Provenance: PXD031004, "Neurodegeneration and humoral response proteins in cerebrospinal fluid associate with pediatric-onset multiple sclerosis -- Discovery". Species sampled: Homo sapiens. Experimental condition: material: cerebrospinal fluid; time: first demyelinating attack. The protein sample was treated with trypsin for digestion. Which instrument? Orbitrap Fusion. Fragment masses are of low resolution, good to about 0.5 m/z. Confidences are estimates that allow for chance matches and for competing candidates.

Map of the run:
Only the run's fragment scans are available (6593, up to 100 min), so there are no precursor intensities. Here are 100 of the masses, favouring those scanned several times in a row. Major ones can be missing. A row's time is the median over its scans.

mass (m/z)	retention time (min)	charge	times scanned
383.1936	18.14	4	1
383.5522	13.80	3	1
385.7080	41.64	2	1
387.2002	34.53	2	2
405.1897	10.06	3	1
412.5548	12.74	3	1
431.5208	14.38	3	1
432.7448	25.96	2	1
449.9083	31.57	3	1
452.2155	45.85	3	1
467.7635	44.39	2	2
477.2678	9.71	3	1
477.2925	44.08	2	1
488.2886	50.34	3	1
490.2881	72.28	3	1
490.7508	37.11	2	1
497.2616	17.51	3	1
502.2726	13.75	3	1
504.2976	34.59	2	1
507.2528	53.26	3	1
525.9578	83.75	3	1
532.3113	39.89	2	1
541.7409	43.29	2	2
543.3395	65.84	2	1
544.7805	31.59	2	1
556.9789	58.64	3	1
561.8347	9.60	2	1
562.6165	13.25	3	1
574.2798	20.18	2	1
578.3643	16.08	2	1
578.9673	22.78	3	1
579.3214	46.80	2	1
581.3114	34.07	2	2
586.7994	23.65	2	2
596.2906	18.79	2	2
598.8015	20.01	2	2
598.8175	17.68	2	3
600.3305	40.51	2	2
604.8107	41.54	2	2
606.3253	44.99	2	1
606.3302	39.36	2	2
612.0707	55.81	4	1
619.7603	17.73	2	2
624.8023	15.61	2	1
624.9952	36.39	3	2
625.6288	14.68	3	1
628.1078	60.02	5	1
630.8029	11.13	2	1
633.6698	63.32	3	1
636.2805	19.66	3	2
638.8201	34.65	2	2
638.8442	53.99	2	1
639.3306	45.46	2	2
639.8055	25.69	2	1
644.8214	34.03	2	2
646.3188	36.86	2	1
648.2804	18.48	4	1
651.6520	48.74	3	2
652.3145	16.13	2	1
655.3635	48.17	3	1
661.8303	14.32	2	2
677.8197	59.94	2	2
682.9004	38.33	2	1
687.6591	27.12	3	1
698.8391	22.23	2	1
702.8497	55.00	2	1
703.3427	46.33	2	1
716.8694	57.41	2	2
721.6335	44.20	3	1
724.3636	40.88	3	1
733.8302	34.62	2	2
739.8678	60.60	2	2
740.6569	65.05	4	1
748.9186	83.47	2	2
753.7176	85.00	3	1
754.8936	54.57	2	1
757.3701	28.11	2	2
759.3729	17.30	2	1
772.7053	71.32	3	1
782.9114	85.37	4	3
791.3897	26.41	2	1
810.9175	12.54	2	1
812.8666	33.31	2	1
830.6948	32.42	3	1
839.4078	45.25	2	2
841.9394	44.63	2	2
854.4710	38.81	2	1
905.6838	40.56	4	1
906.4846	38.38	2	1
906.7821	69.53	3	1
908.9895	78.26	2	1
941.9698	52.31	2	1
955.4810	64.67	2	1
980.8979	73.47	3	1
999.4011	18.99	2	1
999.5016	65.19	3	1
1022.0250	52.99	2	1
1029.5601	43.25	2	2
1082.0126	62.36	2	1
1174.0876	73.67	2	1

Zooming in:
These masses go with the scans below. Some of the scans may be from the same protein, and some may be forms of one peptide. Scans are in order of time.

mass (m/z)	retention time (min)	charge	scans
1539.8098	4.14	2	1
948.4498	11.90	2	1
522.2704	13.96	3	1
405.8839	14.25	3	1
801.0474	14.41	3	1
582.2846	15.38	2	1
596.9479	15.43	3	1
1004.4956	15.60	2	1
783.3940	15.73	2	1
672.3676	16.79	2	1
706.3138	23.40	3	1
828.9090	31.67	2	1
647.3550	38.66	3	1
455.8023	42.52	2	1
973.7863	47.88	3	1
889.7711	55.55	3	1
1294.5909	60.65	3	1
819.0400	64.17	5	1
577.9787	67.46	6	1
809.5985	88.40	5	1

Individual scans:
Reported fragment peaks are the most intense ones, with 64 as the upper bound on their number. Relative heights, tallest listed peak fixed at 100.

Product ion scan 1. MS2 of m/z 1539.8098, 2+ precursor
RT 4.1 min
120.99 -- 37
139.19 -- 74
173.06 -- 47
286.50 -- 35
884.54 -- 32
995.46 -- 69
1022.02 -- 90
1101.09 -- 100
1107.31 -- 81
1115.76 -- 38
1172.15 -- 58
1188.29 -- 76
Peptide: DATDQHIVDVALKMLQEQLAEVAVSAKR
Assignment confidence: 60%
Other candidates: none found
Ion assignments: 995.46 is b9

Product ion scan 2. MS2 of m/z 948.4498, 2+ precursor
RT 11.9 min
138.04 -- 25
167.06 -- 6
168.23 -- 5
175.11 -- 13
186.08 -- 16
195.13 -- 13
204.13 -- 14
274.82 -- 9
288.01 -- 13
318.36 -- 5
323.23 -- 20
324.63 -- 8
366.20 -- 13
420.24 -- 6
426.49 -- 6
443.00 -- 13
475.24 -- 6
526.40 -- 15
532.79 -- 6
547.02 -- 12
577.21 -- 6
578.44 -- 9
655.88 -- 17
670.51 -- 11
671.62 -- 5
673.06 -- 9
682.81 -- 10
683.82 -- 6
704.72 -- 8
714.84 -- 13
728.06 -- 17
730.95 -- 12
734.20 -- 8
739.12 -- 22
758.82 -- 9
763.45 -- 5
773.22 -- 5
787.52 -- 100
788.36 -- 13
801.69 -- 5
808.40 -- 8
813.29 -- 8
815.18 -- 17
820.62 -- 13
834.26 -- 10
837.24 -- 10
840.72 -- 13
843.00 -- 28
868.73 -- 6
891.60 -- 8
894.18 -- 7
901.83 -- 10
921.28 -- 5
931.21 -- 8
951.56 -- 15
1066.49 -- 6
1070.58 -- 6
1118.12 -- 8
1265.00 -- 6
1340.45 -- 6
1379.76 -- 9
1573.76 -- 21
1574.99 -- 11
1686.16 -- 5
Peptide: GHQPPPEMAGHSLASSHR
Assignment confidence: 99%
Other candidates: none found
Ion assignments: 167.06 is a2 | 175.11 is y1 | 195.13 is b2 | 323.23 is b3 | 420.24 is b4 | 577.21 is y11²⁺ | 670.51 is y6 or b13²⁺ | 739.12 is y14²⁺ | 787.52 is y15²⁺ | 951.56 is y9 | 1379.76 is y13 | 1573.76 is y15

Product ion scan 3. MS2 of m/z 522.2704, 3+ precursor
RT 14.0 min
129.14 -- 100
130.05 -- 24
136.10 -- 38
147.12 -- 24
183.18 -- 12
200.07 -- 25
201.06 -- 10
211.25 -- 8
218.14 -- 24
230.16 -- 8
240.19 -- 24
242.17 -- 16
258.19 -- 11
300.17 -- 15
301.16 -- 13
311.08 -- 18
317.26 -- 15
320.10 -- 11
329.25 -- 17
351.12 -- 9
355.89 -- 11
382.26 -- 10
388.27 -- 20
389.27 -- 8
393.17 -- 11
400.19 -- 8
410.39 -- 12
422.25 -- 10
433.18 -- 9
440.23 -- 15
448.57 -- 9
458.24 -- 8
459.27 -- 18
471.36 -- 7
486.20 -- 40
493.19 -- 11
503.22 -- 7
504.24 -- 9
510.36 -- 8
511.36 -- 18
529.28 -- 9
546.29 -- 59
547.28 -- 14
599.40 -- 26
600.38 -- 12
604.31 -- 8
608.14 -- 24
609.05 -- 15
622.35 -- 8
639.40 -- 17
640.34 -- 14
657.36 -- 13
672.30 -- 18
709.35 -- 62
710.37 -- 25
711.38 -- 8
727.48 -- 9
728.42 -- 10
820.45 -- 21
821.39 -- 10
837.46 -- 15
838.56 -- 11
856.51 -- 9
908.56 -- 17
Peptide: EKAEAQAQYSAAVAK
Assignment confidence: 99%
Other candidates: none found
Ion assignments: 129.14 is y1-H2O | 136.10 is immonium Y | 147.12 is y1 | 218.14 is y2 | 240.19 is b2-H2O | 258.19 is b2 | 300.17 is y3-NH3 | 317.26 is y3 | 329.25 is b3 or b6²⁺ | 388.27 is y4 | 440.23 is b4-H2O | 458.24 is b4 | 459.27 is y5 | 529.28 is b5 | 546.29 is y6 | 547.28 is y6+i | 657.36 is b6 | 709.35 is y7 | 710.37 is y7+i | 728.42 is b7 | 820.45 is y8-NH3 | 821.39 is y8-NH3+i | 837.46 is y8 | 856.51 is b8 | 908.56 is y9

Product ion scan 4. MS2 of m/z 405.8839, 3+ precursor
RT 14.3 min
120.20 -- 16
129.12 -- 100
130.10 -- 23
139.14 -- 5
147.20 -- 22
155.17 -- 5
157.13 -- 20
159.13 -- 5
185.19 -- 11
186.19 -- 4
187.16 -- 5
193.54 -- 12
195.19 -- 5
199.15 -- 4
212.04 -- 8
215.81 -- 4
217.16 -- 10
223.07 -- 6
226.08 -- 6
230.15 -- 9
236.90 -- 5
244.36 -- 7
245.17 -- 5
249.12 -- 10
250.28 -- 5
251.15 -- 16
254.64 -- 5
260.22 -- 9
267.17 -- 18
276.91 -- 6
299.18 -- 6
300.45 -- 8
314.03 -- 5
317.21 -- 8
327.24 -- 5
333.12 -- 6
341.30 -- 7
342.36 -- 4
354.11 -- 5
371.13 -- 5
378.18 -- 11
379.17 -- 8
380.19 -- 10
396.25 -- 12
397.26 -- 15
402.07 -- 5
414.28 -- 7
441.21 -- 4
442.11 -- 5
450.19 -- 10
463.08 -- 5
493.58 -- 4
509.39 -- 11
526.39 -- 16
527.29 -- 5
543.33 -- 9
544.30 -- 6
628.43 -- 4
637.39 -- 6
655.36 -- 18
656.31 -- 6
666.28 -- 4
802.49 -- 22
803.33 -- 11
Peptide: TKSPFEQ[Deamidated]HIK
Assignment confidence: 99%
Other candidates: none found
Ion assignments: 120.20 is immonium F | 129.12 is y1-H2O | 147.20 is y1 | 159.13 is b3²⁺ | 230.15 is b2 | 260.22 is y2 | 299.18 is b3-H2O | 317.21 is b3 | 380.19 is y3-NH3 | 396.25 is b4-H2O | 397.26 is y3 | 414.28 is b4 | 450.19 is y7²⁺ | 509.39 is y4-NH3 | 526.39 is y4 or b9-H2O²⁺ | 543.33 is b5-H2O | 637.39 is y5-H2O | 655.36 is y5 | 656.31 is y5+i | 802.49 is y6 | 803.33 is y6+i

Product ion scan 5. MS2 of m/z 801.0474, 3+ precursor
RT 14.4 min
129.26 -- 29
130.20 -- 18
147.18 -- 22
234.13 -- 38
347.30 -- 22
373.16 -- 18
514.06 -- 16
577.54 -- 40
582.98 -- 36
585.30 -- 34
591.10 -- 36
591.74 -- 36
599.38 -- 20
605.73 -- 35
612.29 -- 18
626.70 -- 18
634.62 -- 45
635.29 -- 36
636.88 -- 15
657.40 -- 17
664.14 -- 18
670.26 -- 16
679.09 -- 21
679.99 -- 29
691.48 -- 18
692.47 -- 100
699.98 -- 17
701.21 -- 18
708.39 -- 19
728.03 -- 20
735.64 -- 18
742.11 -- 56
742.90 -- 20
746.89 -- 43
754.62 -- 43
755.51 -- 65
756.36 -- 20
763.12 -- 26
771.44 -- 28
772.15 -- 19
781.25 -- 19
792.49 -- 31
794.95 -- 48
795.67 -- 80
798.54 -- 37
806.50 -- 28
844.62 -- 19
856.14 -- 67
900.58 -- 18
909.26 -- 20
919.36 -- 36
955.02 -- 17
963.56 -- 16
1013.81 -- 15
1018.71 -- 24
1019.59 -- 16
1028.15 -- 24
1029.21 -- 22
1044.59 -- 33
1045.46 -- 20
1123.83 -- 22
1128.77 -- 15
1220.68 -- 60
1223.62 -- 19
Peptide: RKANDESNEHSDVIDSQELSK
Assignment confidence: 99%
Other candidates: none found
Ion assignments: 147.18 is y1 | 234.13 is y2 | 347.30 is y3 | 585.30 is b5 | 591.74 is b10²⁺ | 634.62 is b11²⁺ | 691.48 is y6 | 692.47 is b12²⁺ | 742.11 is b13²⁺ | 794.95 is p-H2O³⁺ | 798.54 is b14²⁺ | 806.50 is y7 | 844.62 is y15²⁺ | 856.14 is b15²⁺ | 909.26 is y16²⁺ | 919.36 is y8 | 963.56 is b17²⁺ | 1018.71 is y9 | 1019.59 is y9+i | 1028.15 is b18²⁺ | 1044.59 is b9 | 1045.46 is b9+i | 1220.68 is y11

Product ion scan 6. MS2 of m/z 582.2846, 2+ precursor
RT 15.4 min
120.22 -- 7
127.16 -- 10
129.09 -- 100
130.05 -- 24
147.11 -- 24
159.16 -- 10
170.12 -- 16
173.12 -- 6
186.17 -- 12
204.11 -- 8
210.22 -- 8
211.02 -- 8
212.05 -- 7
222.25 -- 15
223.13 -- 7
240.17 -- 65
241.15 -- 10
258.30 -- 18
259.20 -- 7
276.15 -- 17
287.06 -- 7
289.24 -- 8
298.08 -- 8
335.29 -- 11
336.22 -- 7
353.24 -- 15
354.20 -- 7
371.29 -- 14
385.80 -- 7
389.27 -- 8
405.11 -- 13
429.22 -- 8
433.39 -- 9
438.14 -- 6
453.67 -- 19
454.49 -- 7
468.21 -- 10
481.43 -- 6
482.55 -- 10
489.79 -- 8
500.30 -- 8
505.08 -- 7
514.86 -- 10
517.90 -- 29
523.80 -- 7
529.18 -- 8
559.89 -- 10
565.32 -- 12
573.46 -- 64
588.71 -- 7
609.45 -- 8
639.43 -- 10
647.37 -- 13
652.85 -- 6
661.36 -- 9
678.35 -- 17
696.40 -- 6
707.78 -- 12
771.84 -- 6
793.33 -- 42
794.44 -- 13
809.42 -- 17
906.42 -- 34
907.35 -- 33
Peptide: EKLDC[Carbamidomethyl]ELQ[Deamidated]K
Assignment confidence: 99%
Other candidates: none found
Ion assignments: 129.09 is y1-H2O | 147.11 is y1 | 240.17 is b2-H2O | 276.15 is y2 | 353.24 is b3-H2O | 371.29 is b3 | 389.27 is y3 | 453.67 is y7²⁺ | 468.21 is b4-H2O | 500.30 is y4-H2O | 517.90 is y8²⁺ | 573.46 is p-H2O²⁺ | 678.35 is y5 | 793.33 is y6 | 794.44 is y6+i | 906.42 is y7

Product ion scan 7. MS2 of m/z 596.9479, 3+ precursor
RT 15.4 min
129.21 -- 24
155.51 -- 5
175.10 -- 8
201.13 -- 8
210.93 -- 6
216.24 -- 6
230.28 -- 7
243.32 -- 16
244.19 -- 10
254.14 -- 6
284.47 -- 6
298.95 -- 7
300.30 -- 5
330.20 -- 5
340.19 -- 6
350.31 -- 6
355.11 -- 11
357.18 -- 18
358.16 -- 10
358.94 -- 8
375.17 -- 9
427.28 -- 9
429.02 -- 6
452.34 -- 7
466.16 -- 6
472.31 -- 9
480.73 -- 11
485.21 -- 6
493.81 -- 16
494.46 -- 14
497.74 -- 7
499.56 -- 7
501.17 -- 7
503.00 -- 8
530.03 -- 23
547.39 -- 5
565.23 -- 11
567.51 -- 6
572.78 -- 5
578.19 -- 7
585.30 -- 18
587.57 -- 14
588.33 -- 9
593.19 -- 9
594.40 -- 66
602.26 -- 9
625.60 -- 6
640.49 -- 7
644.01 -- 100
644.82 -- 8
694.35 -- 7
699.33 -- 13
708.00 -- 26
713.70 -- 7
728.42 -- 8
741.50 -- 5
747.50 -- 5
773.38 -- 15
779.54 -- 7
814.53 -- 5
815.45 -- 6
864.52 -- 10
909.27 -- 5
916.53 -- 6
Peptide: GGEMQVEAGGTSPAGERR
Assignment confidence: 99%
Other candidates: none found
Ion assignments: 175.10 is y1 | 216.24 is a3 | 357.18 is b4-H2O | 375.17 is b4 | 472.31 is y14³⁺ | 494.46 is y10²⁺ | 530.03 is y11²⁺ | 585.30 is b6-NH3 or y12-H2O²⁺ | 594.40 is y12²⁺ | 602.26 is b6 | 644.01 is y13²⁺ | 708.00 is y14²⁺ | 773.38 is y15²⁺ | 916.53 is b10

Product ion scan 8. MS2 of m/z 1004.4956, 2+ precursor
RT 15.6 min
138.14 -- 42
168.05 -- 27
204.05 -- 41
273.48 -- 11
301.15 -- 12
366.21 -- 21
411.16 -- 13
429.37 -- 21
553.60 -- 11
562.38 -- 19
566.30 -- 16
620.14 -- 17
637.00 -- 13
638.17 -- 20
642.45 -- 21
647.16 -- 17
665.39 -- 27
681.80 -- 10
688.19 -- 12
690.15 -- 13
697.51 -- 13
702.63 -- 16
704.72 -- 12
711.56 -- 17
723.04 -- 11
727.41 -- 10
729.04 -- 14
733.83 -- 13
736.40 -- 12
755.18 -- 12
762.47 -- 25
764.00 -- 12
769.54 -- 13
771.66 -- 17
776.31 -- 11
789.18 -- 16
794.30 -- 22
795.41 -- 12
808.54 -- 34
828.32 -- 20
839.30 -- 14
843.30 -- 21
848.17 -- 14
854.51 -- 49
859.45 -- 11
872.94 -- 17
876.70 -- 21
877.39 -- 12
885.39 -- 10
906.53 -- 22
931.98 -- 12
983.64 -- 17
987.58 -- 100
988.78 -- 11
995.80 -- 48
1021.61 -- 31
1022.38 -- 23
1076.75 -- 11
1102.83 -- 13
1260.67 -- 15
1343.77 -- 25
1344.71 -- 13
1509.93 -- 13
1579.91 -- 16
Peptide: HYQHVAAVDPEKAQQMR
Assignment confidence: 99%
Other candidates: none found
Ion assignments: 301.15 is b2 | 429.37 is b3 | 562.38 is y4 | 566.30 is b4 | 637.00 is y11²⁺ | 665.39 is b5 | 736.40 is b6 | 854.51 is y15²⁺ | 906.53 is b8 | 987.58 is y8 | 995.80 is p-H2O²⁺ | 1021.61 is b9 | 1343.77 is y12 | 1344.71 is y12+i | 1579.91 is y14

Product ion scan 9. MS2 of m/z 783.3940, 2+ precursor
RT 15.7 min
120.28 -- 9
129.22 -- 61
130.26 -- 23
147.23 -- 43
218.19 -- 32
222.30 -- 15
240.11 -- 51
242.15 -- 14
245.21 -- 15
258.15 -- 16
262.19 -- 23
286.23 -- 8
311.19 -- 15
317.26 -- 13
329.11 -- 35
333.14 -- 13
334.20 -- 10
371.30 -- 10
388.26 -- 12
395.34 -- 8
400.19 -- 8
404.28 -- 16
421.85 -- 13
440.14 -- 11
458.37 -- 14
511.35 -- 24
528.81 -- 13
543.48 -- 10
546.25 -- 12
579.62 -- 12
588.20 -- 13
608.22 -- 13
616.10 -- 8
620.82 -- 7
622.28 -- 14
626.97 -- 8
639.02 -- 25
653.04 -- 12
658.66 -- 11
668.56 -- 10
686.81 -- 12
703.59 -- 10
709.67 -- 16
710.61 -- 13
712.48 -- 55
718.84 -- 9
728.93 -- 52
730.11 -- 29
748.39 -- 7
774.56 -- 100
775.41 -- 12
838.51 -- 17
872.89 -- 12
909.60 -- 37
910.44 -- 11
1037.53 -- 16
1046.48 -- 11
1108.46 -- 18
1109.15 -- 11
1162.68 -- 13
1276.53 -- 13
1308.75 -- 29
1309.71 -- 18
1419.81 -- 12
Relative to scan 3, this peptide measures about 0.98 Da heavier. Shared peaks include scan 3's b2, b4, y1, y2, y3, y4 and y6.
Peptide: EKAEAQAQ[Deamidated]YSAAVAK
Assignment confidence: 95%
Other candidates: none found
Ion assignments: 129.22 is y1-H2O | 147.23 is y1 | 218.19 is y2 | 240.11 is b2-H2O | 258.15 is b2 | 311.19 is b3-H2O | 317.26 is y3 | 329.11 is b3 | 371.30 is y4-NH3 | 388.26 is y4 | 440.14 is b4-H2O | 458.37 is b4 | 511.35 is b5-H2O | 546.25 is y6 | 718.84 is y14²⁺ | 774.56 is p-H2O²⁺ | 838.51 is y8 | 909.60 is y9 | 910.44 is y9+i | 1037.53 is y10 | 1108.46 is y11 | 1308.75 is y13 | 1309.71 is y13+i | 1419.81 is b14

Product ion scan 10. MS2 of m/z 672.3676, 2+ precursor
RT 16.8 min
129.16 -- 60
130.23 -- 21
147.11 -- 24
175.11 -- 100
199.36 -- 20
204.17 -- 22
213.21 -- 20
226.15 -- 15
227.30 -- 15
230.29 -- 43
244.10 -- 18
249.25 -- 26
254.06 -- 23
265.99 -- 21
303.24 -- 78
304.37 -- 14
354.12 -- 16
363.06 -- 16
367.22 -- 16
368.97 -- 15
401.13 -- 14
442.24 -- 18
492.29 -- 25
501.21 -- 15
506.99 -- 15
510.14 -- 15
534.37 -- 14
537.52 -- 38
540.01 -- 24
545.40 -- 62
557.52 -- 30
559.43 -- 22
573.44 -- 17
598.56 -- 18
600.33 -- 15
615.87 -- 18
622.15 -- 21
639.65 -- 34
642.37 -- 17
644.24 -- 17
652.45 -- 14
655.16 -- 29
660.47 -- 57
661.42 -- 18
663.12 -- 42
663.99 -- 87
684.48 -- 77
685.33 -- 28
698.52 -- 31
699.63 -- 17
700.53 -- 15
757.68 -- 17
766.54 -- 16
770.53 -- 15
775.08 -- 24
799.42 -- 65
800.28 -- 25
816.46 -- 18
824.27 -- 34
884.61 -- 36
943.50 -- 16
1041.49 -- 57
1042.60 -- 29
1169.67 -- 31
Peptide: LLRDADDLQ[Deamidated]KR
Assignment confidence: 98%
Other candidates: none found
Ion assignments: 175.11 is y1 | 199.36 is a2 | 303.24 is y2 | 545.40 is y4 | 559.43 is y9²⁺ | 615.87 is y10²⁺ | 642.37 is y5-H2O | 660.47 is y5 | 661.42 is y5+i | 663.12 is p-H2O²⁺ | 684.48 is b6 | 685.33 is b6+i | 799.42 is b7 | 800.28 is b7+i | 943.50 is y8-H2O | 1041.49 is b9 | 1042.60 is b9+i | 1169.67 is b10

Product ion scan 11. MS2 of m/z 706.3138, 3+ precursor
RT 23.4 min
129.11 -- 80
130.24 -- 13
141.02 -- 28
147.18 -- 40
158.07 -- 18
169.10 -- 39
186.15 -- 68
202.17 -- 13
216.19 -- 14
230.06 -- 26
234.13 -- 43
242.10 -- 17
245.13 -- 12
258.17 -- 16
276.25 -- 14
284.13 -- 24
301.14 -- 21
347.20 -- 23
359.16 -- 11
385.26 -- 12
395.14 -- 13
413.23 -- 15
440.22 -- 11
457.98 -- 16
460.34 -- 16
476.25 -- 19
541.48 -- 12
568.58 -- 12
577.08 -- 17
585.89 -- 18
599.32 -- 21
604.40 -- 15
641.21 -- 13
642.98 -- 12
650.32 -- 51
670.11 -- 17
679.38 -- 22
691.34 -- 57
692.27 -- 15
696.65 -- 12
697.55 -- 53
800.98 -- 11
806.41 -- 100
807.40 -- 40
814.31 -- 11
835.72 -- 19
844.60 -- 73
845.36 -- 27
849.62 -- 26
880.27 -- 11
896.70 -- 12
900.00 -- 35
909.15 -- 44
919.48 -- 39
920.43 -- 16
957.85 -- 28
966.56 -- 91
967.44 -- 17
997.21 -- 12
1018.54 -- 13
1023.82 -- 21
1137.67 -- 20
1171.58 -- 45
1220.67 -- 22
Against scan 5, the neutral mass is about 284.20 Da lighter. Shared peaks include that scan's y3, y6, y7, y8, y9, y11, y15²⁺ and y16²⁺. Moved by the same mass: scan 5's b5 to 301.14 (b3 here).
Peptide: ANDESNEHSDVIDSQELSK
Assignment confidence: 99%
Other candidates: none found
Ion assignments: 129.11 is y1-H2O | 147.18 is y1 | 158.07 is a2 | 169.10 is b2-NH3 | 186.15 is b2 | 216.19 is y2-H2O | 234.13 is y2 | 284.13 is b3-NH3 | 301.14 is b3 | 347.20 is y3 | 413.23 is b4-NH3 | 460.34 is y8²⁺ | 476.25 is y4 | 604.40 is y5 | 679.38 is y12²⁺ | 691.34 is y6 | 692.27 is y6+i | 800.98 is y14²⁺ | 806.41 is y7 | 807.40 is y7+i | 844.60 is y15²⁺ | 909.15 is y16²⁺ | 919.48 is y8 | 920.43 is y8+i | 966.56 is y17²⁺ | 1018.54 is y9 | 1220.67 is y11

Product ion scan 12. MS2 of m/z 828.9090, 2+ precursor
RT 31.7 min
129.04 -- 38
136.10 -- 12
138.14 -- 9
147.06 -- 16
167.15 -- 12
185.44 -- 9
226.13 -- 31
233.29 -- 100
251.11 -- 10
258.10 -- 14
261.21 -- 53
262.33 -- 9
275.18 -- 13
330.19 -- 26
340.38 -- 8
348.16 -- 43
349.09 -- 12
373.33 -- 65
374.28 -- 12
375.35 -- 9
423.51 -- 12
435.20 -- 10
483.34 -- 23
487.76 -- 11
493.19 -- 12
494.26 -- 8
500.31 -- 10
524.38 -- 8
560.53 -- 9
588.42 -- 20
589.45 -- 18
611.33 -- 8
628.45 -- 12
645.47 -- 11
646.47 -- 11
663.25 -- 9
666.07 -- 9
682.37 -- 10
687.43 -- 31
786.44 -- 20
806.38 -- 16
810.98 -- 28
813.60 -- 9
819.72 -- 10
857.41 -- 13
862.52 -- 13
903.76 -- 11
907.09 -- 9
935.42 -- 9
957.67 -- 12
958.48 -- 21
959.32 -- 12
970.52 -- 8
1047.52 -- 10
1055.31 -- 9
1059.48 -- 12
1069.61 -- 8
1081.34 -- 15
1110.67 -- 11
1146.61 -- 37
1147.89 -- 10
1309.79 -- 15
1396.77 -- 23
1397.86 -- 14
Peptide: PYSYSTTAVVTNPKE
Assignment confidence: 99%
Other candidates: none found
Ion assignments: 136.10 is immonium Y | 233.29 is a2 | 261.21 is b2 | 330.19 is b3-H2O | 348.16 is b3 | 373.33 is y3 | 374.28 is y3+i | 483.34 is a4 | 493.19 is b4-H2O | 588.42 is y5 | 687.43 is y6 | 786.44 is y7 | 857.41 is y8 | 958.48 is y9 | 959.32 is y9+i | 970.52 is b9 | 1059.48 is y10 | 1069.61 is b10 | 1146.61 is y11 | 1309.79 is y12 | 1396.77 is y13 | 1397.86 is y13+i

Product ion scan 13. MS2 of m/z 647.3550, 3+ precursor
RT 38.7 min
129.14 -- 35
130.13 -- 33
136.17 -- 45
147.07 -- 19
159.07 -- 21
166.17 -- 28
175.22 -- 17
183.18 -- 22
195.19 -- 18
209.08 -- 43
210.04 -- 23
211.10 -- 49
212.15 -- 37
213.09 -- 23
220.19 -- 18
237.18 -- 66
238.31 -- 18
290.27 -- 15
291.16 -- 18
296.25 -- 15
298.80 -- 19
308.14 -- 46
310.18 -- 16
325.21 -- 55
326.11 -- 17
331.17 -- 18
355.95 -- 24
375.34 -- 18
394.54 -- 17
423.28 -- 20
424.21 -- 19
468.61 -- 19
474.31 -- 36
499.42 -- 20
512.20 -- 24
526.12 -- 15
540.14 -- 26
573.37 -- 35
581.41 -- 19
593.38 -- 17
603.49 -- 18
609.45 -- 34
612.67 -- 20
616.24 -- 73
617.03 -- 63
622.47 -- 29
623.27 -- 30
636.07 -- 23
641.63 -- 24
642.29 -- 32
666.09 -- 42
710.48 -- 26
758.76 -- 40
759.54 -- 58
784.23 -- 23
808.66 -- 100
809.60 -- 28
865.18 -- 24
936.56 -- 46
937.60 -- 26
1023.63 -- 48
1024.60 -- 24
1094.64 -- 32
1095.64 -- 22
Peptide: NPLVWVHASPEHVVVTR
Assignment confidence: 99%
Other candidates: none found
Ion assignments: 159.07 is immonium W | 175.22 is y1 | 195.19 is b2-NH3 | 325.21 is b3 | 355.95 is y6²⁺ | 375.34 is y3 | 474.31 is y4 | 512.20 is y9²⁺ | 573.37 is y5 | 593.38 is b5-NH3 | 609.45 is y16³⁺ | 616.24 is y11²⁺ or b11²⁺ | 641.63 is p-H2O³⁺ | 666.09 is y12²⁺ | 710.48 is y6 | 758.76 is y13²⁺ | 808.66 is y14²⁺ | 865.18 is y15²⁺ | 936.56 is y8 | 937.60 is y8+i | 1023.63 is y9 | 1024.60 is y9+i | 1094.64 is y10 | 1095.64 is y10+i

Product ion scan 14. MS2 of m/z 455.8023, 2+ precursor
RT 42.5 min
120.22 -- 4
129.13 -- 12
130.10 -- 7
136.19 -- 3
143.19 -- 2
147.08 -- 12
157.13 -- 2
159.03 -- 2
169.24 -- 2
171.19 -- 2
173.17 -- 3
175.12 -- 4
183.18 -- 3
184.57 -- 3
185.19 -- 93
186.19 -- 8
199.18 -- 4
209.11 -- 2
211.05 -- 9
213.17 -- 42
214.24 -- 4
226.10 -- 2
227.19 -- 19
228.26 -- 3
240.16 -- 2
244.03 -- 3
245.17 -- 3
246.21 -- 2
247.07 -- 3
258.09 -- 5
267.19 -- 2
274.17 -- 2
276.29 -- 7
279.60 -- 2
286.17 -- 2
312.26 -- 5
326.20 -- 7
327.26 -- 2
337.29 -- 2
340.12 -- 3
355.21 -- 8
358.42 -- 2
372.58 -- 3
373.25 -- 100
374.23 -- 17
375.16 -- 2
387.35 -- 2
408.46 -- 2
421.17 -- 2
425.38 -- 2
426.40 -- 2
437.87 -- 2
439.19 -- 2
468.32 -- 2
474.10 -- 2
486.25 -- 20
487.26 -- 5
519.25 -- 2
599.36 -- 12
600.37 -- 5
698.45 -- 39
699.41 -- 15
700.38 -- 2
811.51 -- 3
Peptide: VIVLLPQ[Deamidated]K
Assignment confidence: 99%
Other candidates: none found
Ion assignments: 129.13 is y1-H2O | 147.08 is y1 | 185.19 is a2 | 213.17 is b2 | 258.09 is y2-H2O | 276.29 is y2 | 312.26 is b3 | 355.21 is y3-H2O | 373.25 is y3 | 374.23 is y3+i | 468.32 is y4-H2O | 486.25 is y4 | 487.26 is y4+i | 599.36 is y5 | 600.37 is y5+i | 698.45 is y6 | 699.41 is y6+i | 811.51 is y7

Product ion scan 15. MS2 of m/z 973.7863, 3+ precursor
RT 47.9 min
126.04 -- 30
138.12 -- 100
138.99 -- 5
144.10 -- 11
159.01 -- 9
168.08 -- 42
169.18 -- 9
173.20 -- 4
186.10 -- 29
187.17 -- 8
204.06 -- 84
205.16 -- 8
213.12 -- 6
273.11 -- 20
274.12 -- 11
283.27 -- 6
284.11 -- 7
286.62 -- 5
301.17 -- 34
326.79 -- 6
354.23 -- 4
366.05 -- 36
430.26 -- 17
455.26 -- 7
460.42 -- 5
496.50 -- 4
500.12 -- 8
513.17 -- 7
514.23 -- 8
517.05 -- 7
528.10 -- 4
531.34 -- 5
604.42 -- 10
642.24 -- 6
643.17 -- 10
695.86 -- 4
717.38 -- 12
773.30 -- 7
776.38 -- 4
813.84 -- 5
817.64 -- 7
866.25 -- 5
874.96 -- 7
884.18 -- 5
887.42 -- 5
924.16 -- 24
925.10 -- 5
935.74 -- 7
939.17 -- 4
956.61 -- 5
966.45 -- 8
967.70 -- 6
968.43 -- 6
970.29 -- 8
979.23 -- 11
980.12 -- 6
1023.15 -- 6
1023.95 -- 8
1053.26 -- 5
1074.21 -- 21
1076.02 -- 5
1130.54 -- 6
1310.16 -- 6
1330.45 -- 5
Peptide: NWETEITAQPDGGKTENC[Carbamidomethyl]AVLSGAANGK at M+1
Assignment confidence: 90%
Other candidates: none found
Ion assignments: 159.01 is immonium W | 186.10 is y2-H2O | 204.06 is y2 | 273.11 is a2 | 283.27 is b2-H2O | 284.11 is b2-NH3 | 301.17 is b2 | 430.26 is b3 | 460.42 is y5 | 513.17 is b4-H2O | 514.23 is b4-NH3 | 531.34 is b4 | 604.42 is y7 | 642.24 is b5-H2O | 643.17 is b5-NH3 or b11²⁺ | 717.38 is y8 | 773.30 is b6 | 817.64 is y17²⁺ | 874.96 is y18²⁺ | 887.42 is y10 | 967.70 is p-H2O³⁺ | 1023.15 is y21²⁺

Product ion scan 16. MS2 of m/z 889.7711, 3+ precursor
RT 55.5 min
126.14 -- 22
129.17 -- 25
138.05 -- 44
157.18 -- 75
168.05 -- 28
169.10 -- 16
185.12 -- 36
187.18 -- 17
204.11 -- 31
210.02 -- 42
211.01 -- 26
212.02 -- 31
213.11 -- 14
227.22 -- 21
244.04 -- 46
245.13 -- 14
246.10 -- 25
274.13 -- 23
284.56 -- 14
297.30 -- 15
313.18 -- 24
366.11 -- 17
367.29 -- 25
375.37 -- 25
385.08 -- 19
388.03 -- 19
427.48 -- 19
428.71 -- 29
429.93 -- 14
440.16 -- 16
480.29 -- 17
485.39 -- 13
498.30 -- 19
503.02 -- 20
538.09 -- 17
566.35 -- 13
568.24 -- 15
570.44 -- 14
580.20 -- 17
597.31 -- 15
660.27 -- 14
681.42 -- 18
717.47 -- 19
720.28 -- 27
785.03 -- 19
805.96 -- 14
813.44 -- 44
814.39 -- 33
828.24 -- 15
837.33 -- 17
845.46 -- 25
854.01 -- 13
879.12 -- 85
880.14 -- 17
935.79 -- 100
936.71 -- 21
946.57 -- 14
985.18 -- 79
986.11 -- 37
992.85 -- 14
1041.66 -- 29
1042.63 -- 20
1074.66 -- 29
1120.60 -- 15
Peptide: AIQDGTIVLMGTYDDGATKLNDEAR
Assignment confidence: 99%
Other candidates: none found
Ion assignments: 157.18 is a2 or y1-H2O | 185.12 is b2 | 246.10 is y2 | 313.18 is b3 | 375.37 is y3 | 485.39 is b5 | 538.09 is y10²⁺ | 568.24 is b6-H2O | 681.42 is b7-H2O | 717.47 is y6 | 785.03 is y14²⁺ | 813.44 is y15²⁺ | 845.46 is y7 | 879.12 is y16²⁺ | 935.79 is y17²⁺ | 946.57 is y8 | 985.18 is y18²⁺ | 1041.66 is y19²⁺ | 1074.66 is y10 | 1120.60 is y21²⁺

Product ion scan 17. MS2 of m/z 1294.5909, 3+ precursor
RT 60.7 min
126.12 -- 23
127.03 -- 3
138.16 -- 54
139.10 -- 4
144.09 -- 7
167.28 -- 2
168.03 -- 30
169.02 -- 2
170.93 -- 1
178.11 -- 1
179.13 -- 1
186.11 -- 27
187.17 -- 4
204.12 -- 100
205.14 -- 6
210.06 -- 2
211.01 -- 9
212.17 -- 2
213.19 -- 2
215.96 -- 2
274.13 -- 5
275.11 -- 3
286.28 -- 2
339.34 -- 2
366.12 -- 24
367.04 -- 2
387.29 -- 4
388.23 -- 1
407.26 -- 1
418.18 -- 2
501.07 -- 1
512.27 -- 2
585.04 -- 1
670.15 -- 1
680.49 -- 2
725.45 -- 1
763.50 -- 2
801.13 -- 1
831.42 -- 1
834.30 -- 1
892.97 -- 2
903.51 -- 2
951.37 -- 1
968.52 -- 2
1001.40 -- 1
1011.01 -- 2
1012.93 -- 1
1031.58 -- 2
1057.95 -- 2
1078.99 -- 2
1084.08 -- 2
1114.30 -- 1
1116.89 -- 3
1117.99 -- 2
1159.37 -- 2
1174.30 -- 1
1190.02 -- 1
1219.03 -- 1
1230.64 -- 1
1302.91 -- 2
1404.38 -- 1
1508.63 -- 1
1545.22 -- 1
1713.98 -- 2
Peptide: IEC[Carbamidomethyl]VSAETTEDC[Carbamidomethyl]IAKIMNGEADAM[Oxidation]SLDGGFVYIAGK
Assignment confidence: 30%
Other candidates: IEC[Carbamidomethyl]VSAETTEDC[Carbamidomethyl]IAKIM[Oxidation]NGEADAMSLDGGFVYIAGK [25%]
Ion assignments, taking the likeliest candidate: 138.16 is y3²⁺ | 186.11 is y2-H2O | 204.12 is y2

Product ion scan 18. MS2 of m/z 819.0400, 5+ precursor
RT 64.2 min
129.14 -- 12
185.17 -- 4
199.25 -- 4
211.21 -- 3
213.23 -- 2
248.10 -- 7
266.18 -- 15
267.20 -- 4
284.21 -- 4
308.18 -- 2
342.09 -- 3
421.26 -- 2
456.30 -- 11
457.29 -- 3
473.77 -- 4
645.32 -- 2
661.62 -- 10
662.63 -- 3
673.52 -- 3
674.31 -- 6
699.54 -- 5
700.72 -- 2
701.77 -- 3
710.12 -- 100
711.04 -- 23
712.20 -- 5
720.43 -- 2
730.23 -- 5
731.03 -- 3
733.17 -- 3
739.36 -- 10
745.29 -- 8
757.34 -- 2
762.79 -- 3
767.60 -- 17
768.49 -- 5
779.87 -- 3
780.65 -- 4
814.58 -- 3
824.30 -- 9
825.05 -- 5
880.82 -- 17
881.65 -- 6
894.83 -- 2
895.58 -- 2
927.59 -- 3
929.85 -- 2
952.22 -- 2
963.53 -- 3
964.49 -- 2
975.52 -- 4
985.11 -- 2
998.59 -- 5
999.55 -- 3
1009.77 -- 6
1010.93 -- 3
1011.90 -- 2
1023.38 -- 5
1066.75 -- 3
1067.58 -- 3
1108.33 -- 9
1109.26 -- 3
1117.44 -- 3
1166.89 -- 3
Peptide: HKPWLEPTYHGIVTENDNTVLLDPPLIALDKDAPLR
Assignment confidence: 99%
Other candidates: none found
Ion assignments: 266.18 is b2 | 456.30 is y4 | 457.29 is y4+i | 661.62 is y12²⁺ | 699.54 is y6 | 700.72 is y6+i | 710.12 is y13²⁺ | 739.36 is b19-H2O³⁺ or b19-NH3³⁺ | 767.60 is y14²⁺ | 814.58 is y7 | 824.30 is y15²⁺ | 880.82 is y16²⁺ | 927.59 is y8 | 998.59 is y9 | 999.55 is y9+i | 1066.75 is b18²⁺ | 1108.33 is b19-H2O²⁺

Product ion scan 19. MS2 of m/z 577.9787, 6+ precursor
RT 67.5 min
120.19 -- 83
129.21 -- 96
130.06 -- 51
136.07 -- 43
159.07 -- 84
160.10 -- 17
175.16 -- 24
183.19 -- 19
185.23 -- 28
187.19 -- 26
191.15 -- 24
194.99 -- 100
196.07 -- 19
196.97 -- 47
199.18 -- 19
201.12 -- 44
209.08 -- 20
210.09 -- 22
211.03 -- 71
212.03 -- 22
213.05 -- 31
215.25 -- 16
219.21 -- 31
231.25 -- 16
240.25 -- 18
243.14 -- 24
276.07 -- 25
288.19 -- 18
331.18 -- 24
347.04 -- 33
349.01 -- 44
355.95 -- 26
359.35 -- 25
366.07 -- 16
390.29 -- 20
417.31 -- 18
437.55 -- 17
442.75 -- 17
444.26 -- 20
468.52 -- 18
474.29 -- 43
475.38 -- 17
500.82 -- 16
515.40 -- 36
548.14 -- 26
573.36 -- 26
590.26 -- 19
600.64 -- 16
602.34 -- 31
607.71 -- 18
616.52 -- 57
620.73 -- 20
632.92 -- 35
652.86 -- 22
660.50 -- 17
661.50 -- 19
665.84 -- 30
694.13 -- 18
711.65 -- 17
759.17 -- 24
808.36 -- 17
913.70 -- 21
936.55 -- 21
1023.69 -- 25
Against scan 13, the neutral mass is about 1522.79 Da heavier. Shared peaks include scan 13's y1, y4, y5, y6²⁺, y8, y9, y12²⁺ and y13²⁺.
Peptide: EKAGFSWIEVTFKNPLVWVHASPEHVVVTR
Assignment confidence: 99%
Other candidates: none found
Ion assignments: 120.19 is immonium F | 159.07 is immonium W | 175.16 is y1 | 276.07 is y2 | 355.95 is y6²⁺ | 474.29 is y4 | 475.38 is y4+i | 573.36 is y5 | 602.34 is b6-H2O | 665.84 is y12²⁺ | 759.17 is y13²⁺ | 913.70 is y16²⁺ | 936.55 is y8 | 1023.69 is y9

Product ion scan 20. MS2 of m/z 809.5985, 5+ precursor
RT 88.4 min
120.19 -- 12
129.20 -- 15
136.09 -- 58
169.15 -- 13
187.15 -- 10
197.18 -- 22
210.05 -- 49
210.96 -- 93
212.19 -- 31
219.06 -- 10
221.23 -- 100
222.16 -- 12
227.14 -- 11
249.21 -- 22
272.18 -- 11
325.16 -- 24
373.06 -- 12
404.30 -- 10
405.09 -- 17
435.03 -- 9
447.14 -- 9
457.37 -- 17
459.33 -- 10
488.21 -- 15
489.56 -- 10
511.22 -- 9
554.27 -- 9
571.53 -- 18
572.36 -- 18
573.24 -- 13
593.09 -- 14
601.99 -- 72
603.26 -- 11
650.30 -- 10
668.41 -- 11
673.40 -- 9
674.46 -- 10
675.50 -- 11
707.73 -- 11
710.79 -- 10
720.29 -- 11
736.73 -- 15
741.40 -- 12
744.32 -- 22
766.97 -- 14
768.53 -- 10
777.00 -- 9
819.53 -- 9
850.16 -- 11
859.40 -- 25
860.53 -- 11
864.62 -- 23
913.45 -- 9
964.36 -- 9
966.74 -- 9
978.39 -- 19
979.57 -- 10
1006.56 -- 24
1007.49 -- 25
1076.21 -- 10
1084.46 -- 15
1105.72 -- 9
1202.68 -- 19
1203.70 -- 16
Peptide: TFPNLYTLATGLYPESHGIVGNSMYDPVFDATFHLR
Assignment confidence: 90%
Other candidates: none found
Ion assignments: 120.19 is immonium F | 136.09 is immonium Y | 221.23 is a2 | 249.21 is b2 | 572.36 is y4 | 601.99 is y10²⁺ | 673.40 is y5 | 744.32 is y6 | 850.16 is y14²⁺ | 859.40 is y7 | 860.53 is y7+i | 1006.56 is y8 | 1202.68 is y10 | 1203.70 is y10+i

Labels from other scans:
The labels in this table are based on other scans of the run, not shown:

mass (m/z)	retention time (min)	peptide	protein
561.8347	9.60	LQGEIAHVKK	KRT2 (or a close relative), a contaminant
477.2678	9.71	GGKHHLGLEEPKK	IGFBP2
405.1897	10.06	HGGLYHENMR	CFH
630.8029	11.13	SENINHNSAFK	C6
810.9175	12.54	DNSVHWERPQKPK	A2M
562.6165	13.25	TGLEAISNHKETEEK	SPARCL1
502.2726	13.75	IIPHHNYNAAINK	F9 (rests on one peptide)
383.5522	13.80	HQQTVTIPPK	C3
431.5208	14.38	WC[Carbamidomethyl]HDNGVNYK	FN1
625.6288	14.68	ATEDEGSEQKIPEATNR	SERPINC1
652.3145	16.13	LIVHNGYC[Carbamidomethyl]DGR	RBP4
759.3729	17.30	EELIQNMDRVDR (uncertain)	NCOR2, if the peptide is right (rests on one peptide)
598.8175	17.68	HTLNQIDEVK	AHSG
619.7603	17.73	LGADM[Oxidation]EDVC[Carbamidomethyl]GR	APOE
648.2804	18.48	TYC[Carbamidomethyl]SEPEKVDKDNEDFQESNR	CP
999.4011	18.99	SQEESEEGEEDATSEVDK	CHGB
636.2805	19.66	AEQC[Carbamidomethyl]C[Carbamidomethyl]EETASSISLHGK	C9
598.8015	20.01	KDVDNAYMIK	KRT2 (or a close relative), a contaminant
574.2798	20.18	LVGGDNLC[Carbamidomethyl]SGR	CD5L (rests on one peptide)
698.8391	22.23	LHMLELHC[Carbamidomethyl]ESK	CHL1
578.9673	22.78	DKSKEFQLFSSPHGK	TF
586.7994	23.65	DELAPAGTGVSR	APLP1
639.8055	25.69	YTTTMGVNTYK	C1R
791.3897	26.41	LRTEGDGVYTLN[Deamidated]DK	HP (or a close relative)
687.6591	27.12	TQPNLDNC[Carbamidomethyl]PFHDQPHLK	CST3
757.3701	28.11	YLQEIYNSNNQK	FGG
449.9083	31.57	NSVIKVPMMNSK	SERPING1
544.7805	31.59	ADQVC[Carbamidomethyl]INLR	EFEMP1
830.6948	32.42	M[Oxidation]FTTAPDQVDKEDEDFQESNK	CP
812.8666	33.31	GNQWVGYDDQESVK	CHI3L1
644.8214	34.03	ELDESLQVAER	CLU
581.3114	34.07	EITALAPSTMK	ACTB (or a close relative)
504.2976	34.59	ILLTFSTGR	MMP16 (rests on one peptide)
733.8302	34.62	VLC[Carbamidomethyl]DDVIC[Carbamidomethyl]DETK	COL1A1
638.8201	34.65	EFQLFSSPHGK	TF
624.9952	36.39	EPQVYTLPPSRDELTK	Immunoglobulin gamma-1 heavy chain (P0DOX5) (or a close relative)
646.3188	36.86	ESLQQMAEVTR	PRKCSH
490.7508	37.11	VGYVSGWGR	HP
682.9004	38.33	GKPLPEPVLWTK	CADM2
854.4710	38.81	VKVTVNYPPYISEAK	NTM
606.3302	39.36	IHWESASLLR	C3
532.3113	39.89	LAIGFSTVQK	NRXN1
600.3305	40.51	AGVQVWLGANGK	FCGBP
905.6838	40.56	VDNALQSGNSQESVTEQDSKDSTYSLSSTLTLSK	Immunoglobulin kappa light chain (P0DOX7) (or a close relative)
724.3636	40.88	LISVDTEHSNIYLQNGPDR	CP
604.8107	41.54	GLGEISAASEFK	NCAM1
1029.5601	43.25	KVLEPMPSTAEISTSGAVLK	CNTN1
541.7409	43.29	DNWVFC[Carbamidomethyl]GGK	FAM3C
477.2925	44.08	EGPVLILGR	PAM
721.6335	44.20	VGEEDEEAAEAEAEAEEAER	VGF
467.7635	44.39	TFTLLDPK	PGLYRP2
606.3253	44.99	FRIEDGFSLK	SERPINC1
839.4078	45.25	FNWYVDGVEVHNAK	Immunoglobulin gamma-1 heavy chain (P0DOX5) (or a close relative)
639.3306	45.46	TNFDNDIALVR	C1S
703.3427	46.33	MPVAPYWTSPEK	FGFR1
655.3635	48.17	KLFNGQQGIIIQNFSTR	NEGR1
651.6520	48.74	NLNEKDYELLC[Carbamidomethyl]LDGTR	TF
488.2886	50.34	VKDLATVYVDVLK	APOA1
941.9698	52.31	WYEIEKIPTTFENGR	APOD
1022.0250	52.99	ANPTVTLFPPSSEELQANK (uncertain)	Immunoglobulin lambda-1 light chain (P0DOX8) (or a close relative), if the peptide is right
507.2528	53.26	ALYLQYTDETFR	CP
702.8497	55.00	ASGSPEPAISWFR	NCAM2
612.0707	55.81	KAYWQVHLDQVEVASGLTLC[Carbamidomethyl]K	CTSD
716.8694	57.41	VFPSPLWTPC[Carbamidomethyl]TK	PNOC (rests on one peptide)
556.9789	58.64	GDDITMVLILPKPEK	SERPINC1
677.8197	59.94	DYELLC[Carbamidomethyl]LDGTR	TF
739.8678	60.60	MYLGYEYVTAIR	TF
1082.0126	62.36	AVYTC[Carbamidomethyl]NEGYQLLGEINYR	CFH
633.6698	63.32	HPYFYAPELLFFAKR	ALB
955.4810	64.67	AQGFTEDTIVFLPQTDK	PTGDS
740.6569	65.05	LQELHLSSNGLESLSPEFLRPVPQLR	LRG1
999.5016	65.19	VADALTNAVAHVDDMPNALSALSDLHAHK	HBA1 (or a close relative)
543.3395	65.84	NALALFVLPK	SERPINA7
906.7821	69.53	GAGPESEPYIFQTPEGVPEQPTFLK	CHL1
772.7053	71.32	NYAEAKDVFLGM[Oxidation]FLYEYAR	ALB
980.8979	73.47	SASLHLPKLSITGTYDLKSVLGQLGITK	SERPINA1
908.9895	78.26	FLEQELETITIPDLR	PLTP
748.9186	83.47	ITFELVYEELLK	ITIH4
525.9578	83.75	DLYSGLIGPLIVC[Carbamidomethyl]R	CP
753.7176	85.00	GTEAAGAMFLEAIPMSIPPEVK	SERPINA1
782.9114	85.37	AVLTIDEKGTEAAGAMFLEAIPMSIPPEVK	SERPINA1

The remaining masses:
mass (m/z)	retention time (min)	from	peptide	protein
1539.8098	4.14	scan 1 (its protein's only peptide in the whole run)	DATDQHIVDVALKMLQEQLAEVAVSAKR (uncertain)	COL9A2, if the peptide is right (rests on one peptide)
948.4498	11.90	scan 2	GHQPPPEMAGHSLASSHR	CLSTN3
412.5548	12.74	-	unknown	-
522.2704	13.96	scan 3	EKAEAQAQYSAAVAK	ITIH4
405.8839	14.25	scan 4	TKSPFEQ[Deamidated]HIK	FAM3C
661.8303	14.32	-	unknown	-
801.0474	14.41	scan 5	RKANDESNEHSDVIDSQELSK	SPP1
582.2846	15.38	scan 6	EKLDC[Carbamidomethyl]ELQ[Deamidated]K	CLSTN1
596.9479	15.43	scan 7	GGEMQVEAGGTSPAGERR	SORCS3
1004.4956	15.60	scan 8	HYQHVAAVDPEKAQQMR	APLP1
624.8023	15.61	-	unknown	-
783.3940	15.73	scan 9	EKAEAQAQ[Deamidated]YSAAVAK	ITIH4
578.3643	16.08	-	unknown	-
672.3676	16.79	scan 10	LLRDADDLQ[Deamidated]KR	APOE
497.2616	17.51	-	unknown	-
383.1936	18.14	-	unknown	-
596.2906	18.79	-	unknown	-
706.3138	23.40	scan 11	ANDESNEHSDVIDSQELSK	SPP1
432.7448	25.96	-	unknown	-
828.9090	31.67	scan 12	PYSYSTTAVVTNPKE	TTR
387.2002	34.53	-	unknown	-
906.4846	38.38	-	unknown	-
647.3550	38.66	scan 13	NPLVWVHASPEHVVVTR	ITIH4
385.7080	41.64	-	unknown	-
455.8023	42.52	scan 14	VIVLLPQ[Deamidated]K	RELN
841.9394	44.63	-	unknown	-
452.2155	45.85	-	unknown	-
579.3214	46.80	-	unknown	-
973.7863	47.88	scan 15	NWETEITAQPDGGKTENC[Carbamidomethyl]AVLSGAANGK at M+1	CLEC3B
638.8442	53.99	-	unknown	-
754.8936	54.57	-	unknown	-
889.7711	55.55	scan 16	AIQDGTIVLMGTYDDGATKLNDEAR	FAM3C
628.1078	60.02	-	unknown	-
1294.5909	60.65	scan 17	IEC[Carbamidomethyl]VSAETTEDC[Carbamidomethyl]IAKIMNGEADAM[Oxidation]SLDGGFVYIAGK (only a guess)	TF, if the peptide is right
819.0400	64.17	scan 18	HKPWLEPTYHGIVTENDNTVLLDPPLIALDKDAPLR	CLSTN1
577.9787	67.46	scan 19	EKAGFSWIEVTFKNPLVWVHASPEHVVVTR	ITIH4
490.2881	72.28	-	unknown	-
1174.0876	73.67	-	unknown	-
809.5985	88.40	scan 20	TFPNLYTLATGLYPESHGIVGNSMYDPVFDATFHLR	ENPP2

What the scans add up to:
- Scans 3, 9, 13 and 19: 3 peptides of Inter-alpha-trypsin inhibitor heavy chain H4 (ITIH4, Q14624). These scans cover residues 97-111 and 776-805 of its 930 residues.
- Scans 4 and 16: 2 peptides of Protein FAM3C (FAM3C, Q92520). These scans cover residues 138-162 and 192-201 of its 227 residues.
- Scans 5 and 11: 2 peptides of Osteopontin (SPP1, P10451). These scans cover residues 248-268 of its 314 residues.
- Scans 6 and 18: 2 peptides of Calsyntenin-1 (CLSTN1, O94985). These scans cover residues 34-69 and 114-122 of its 981 residues.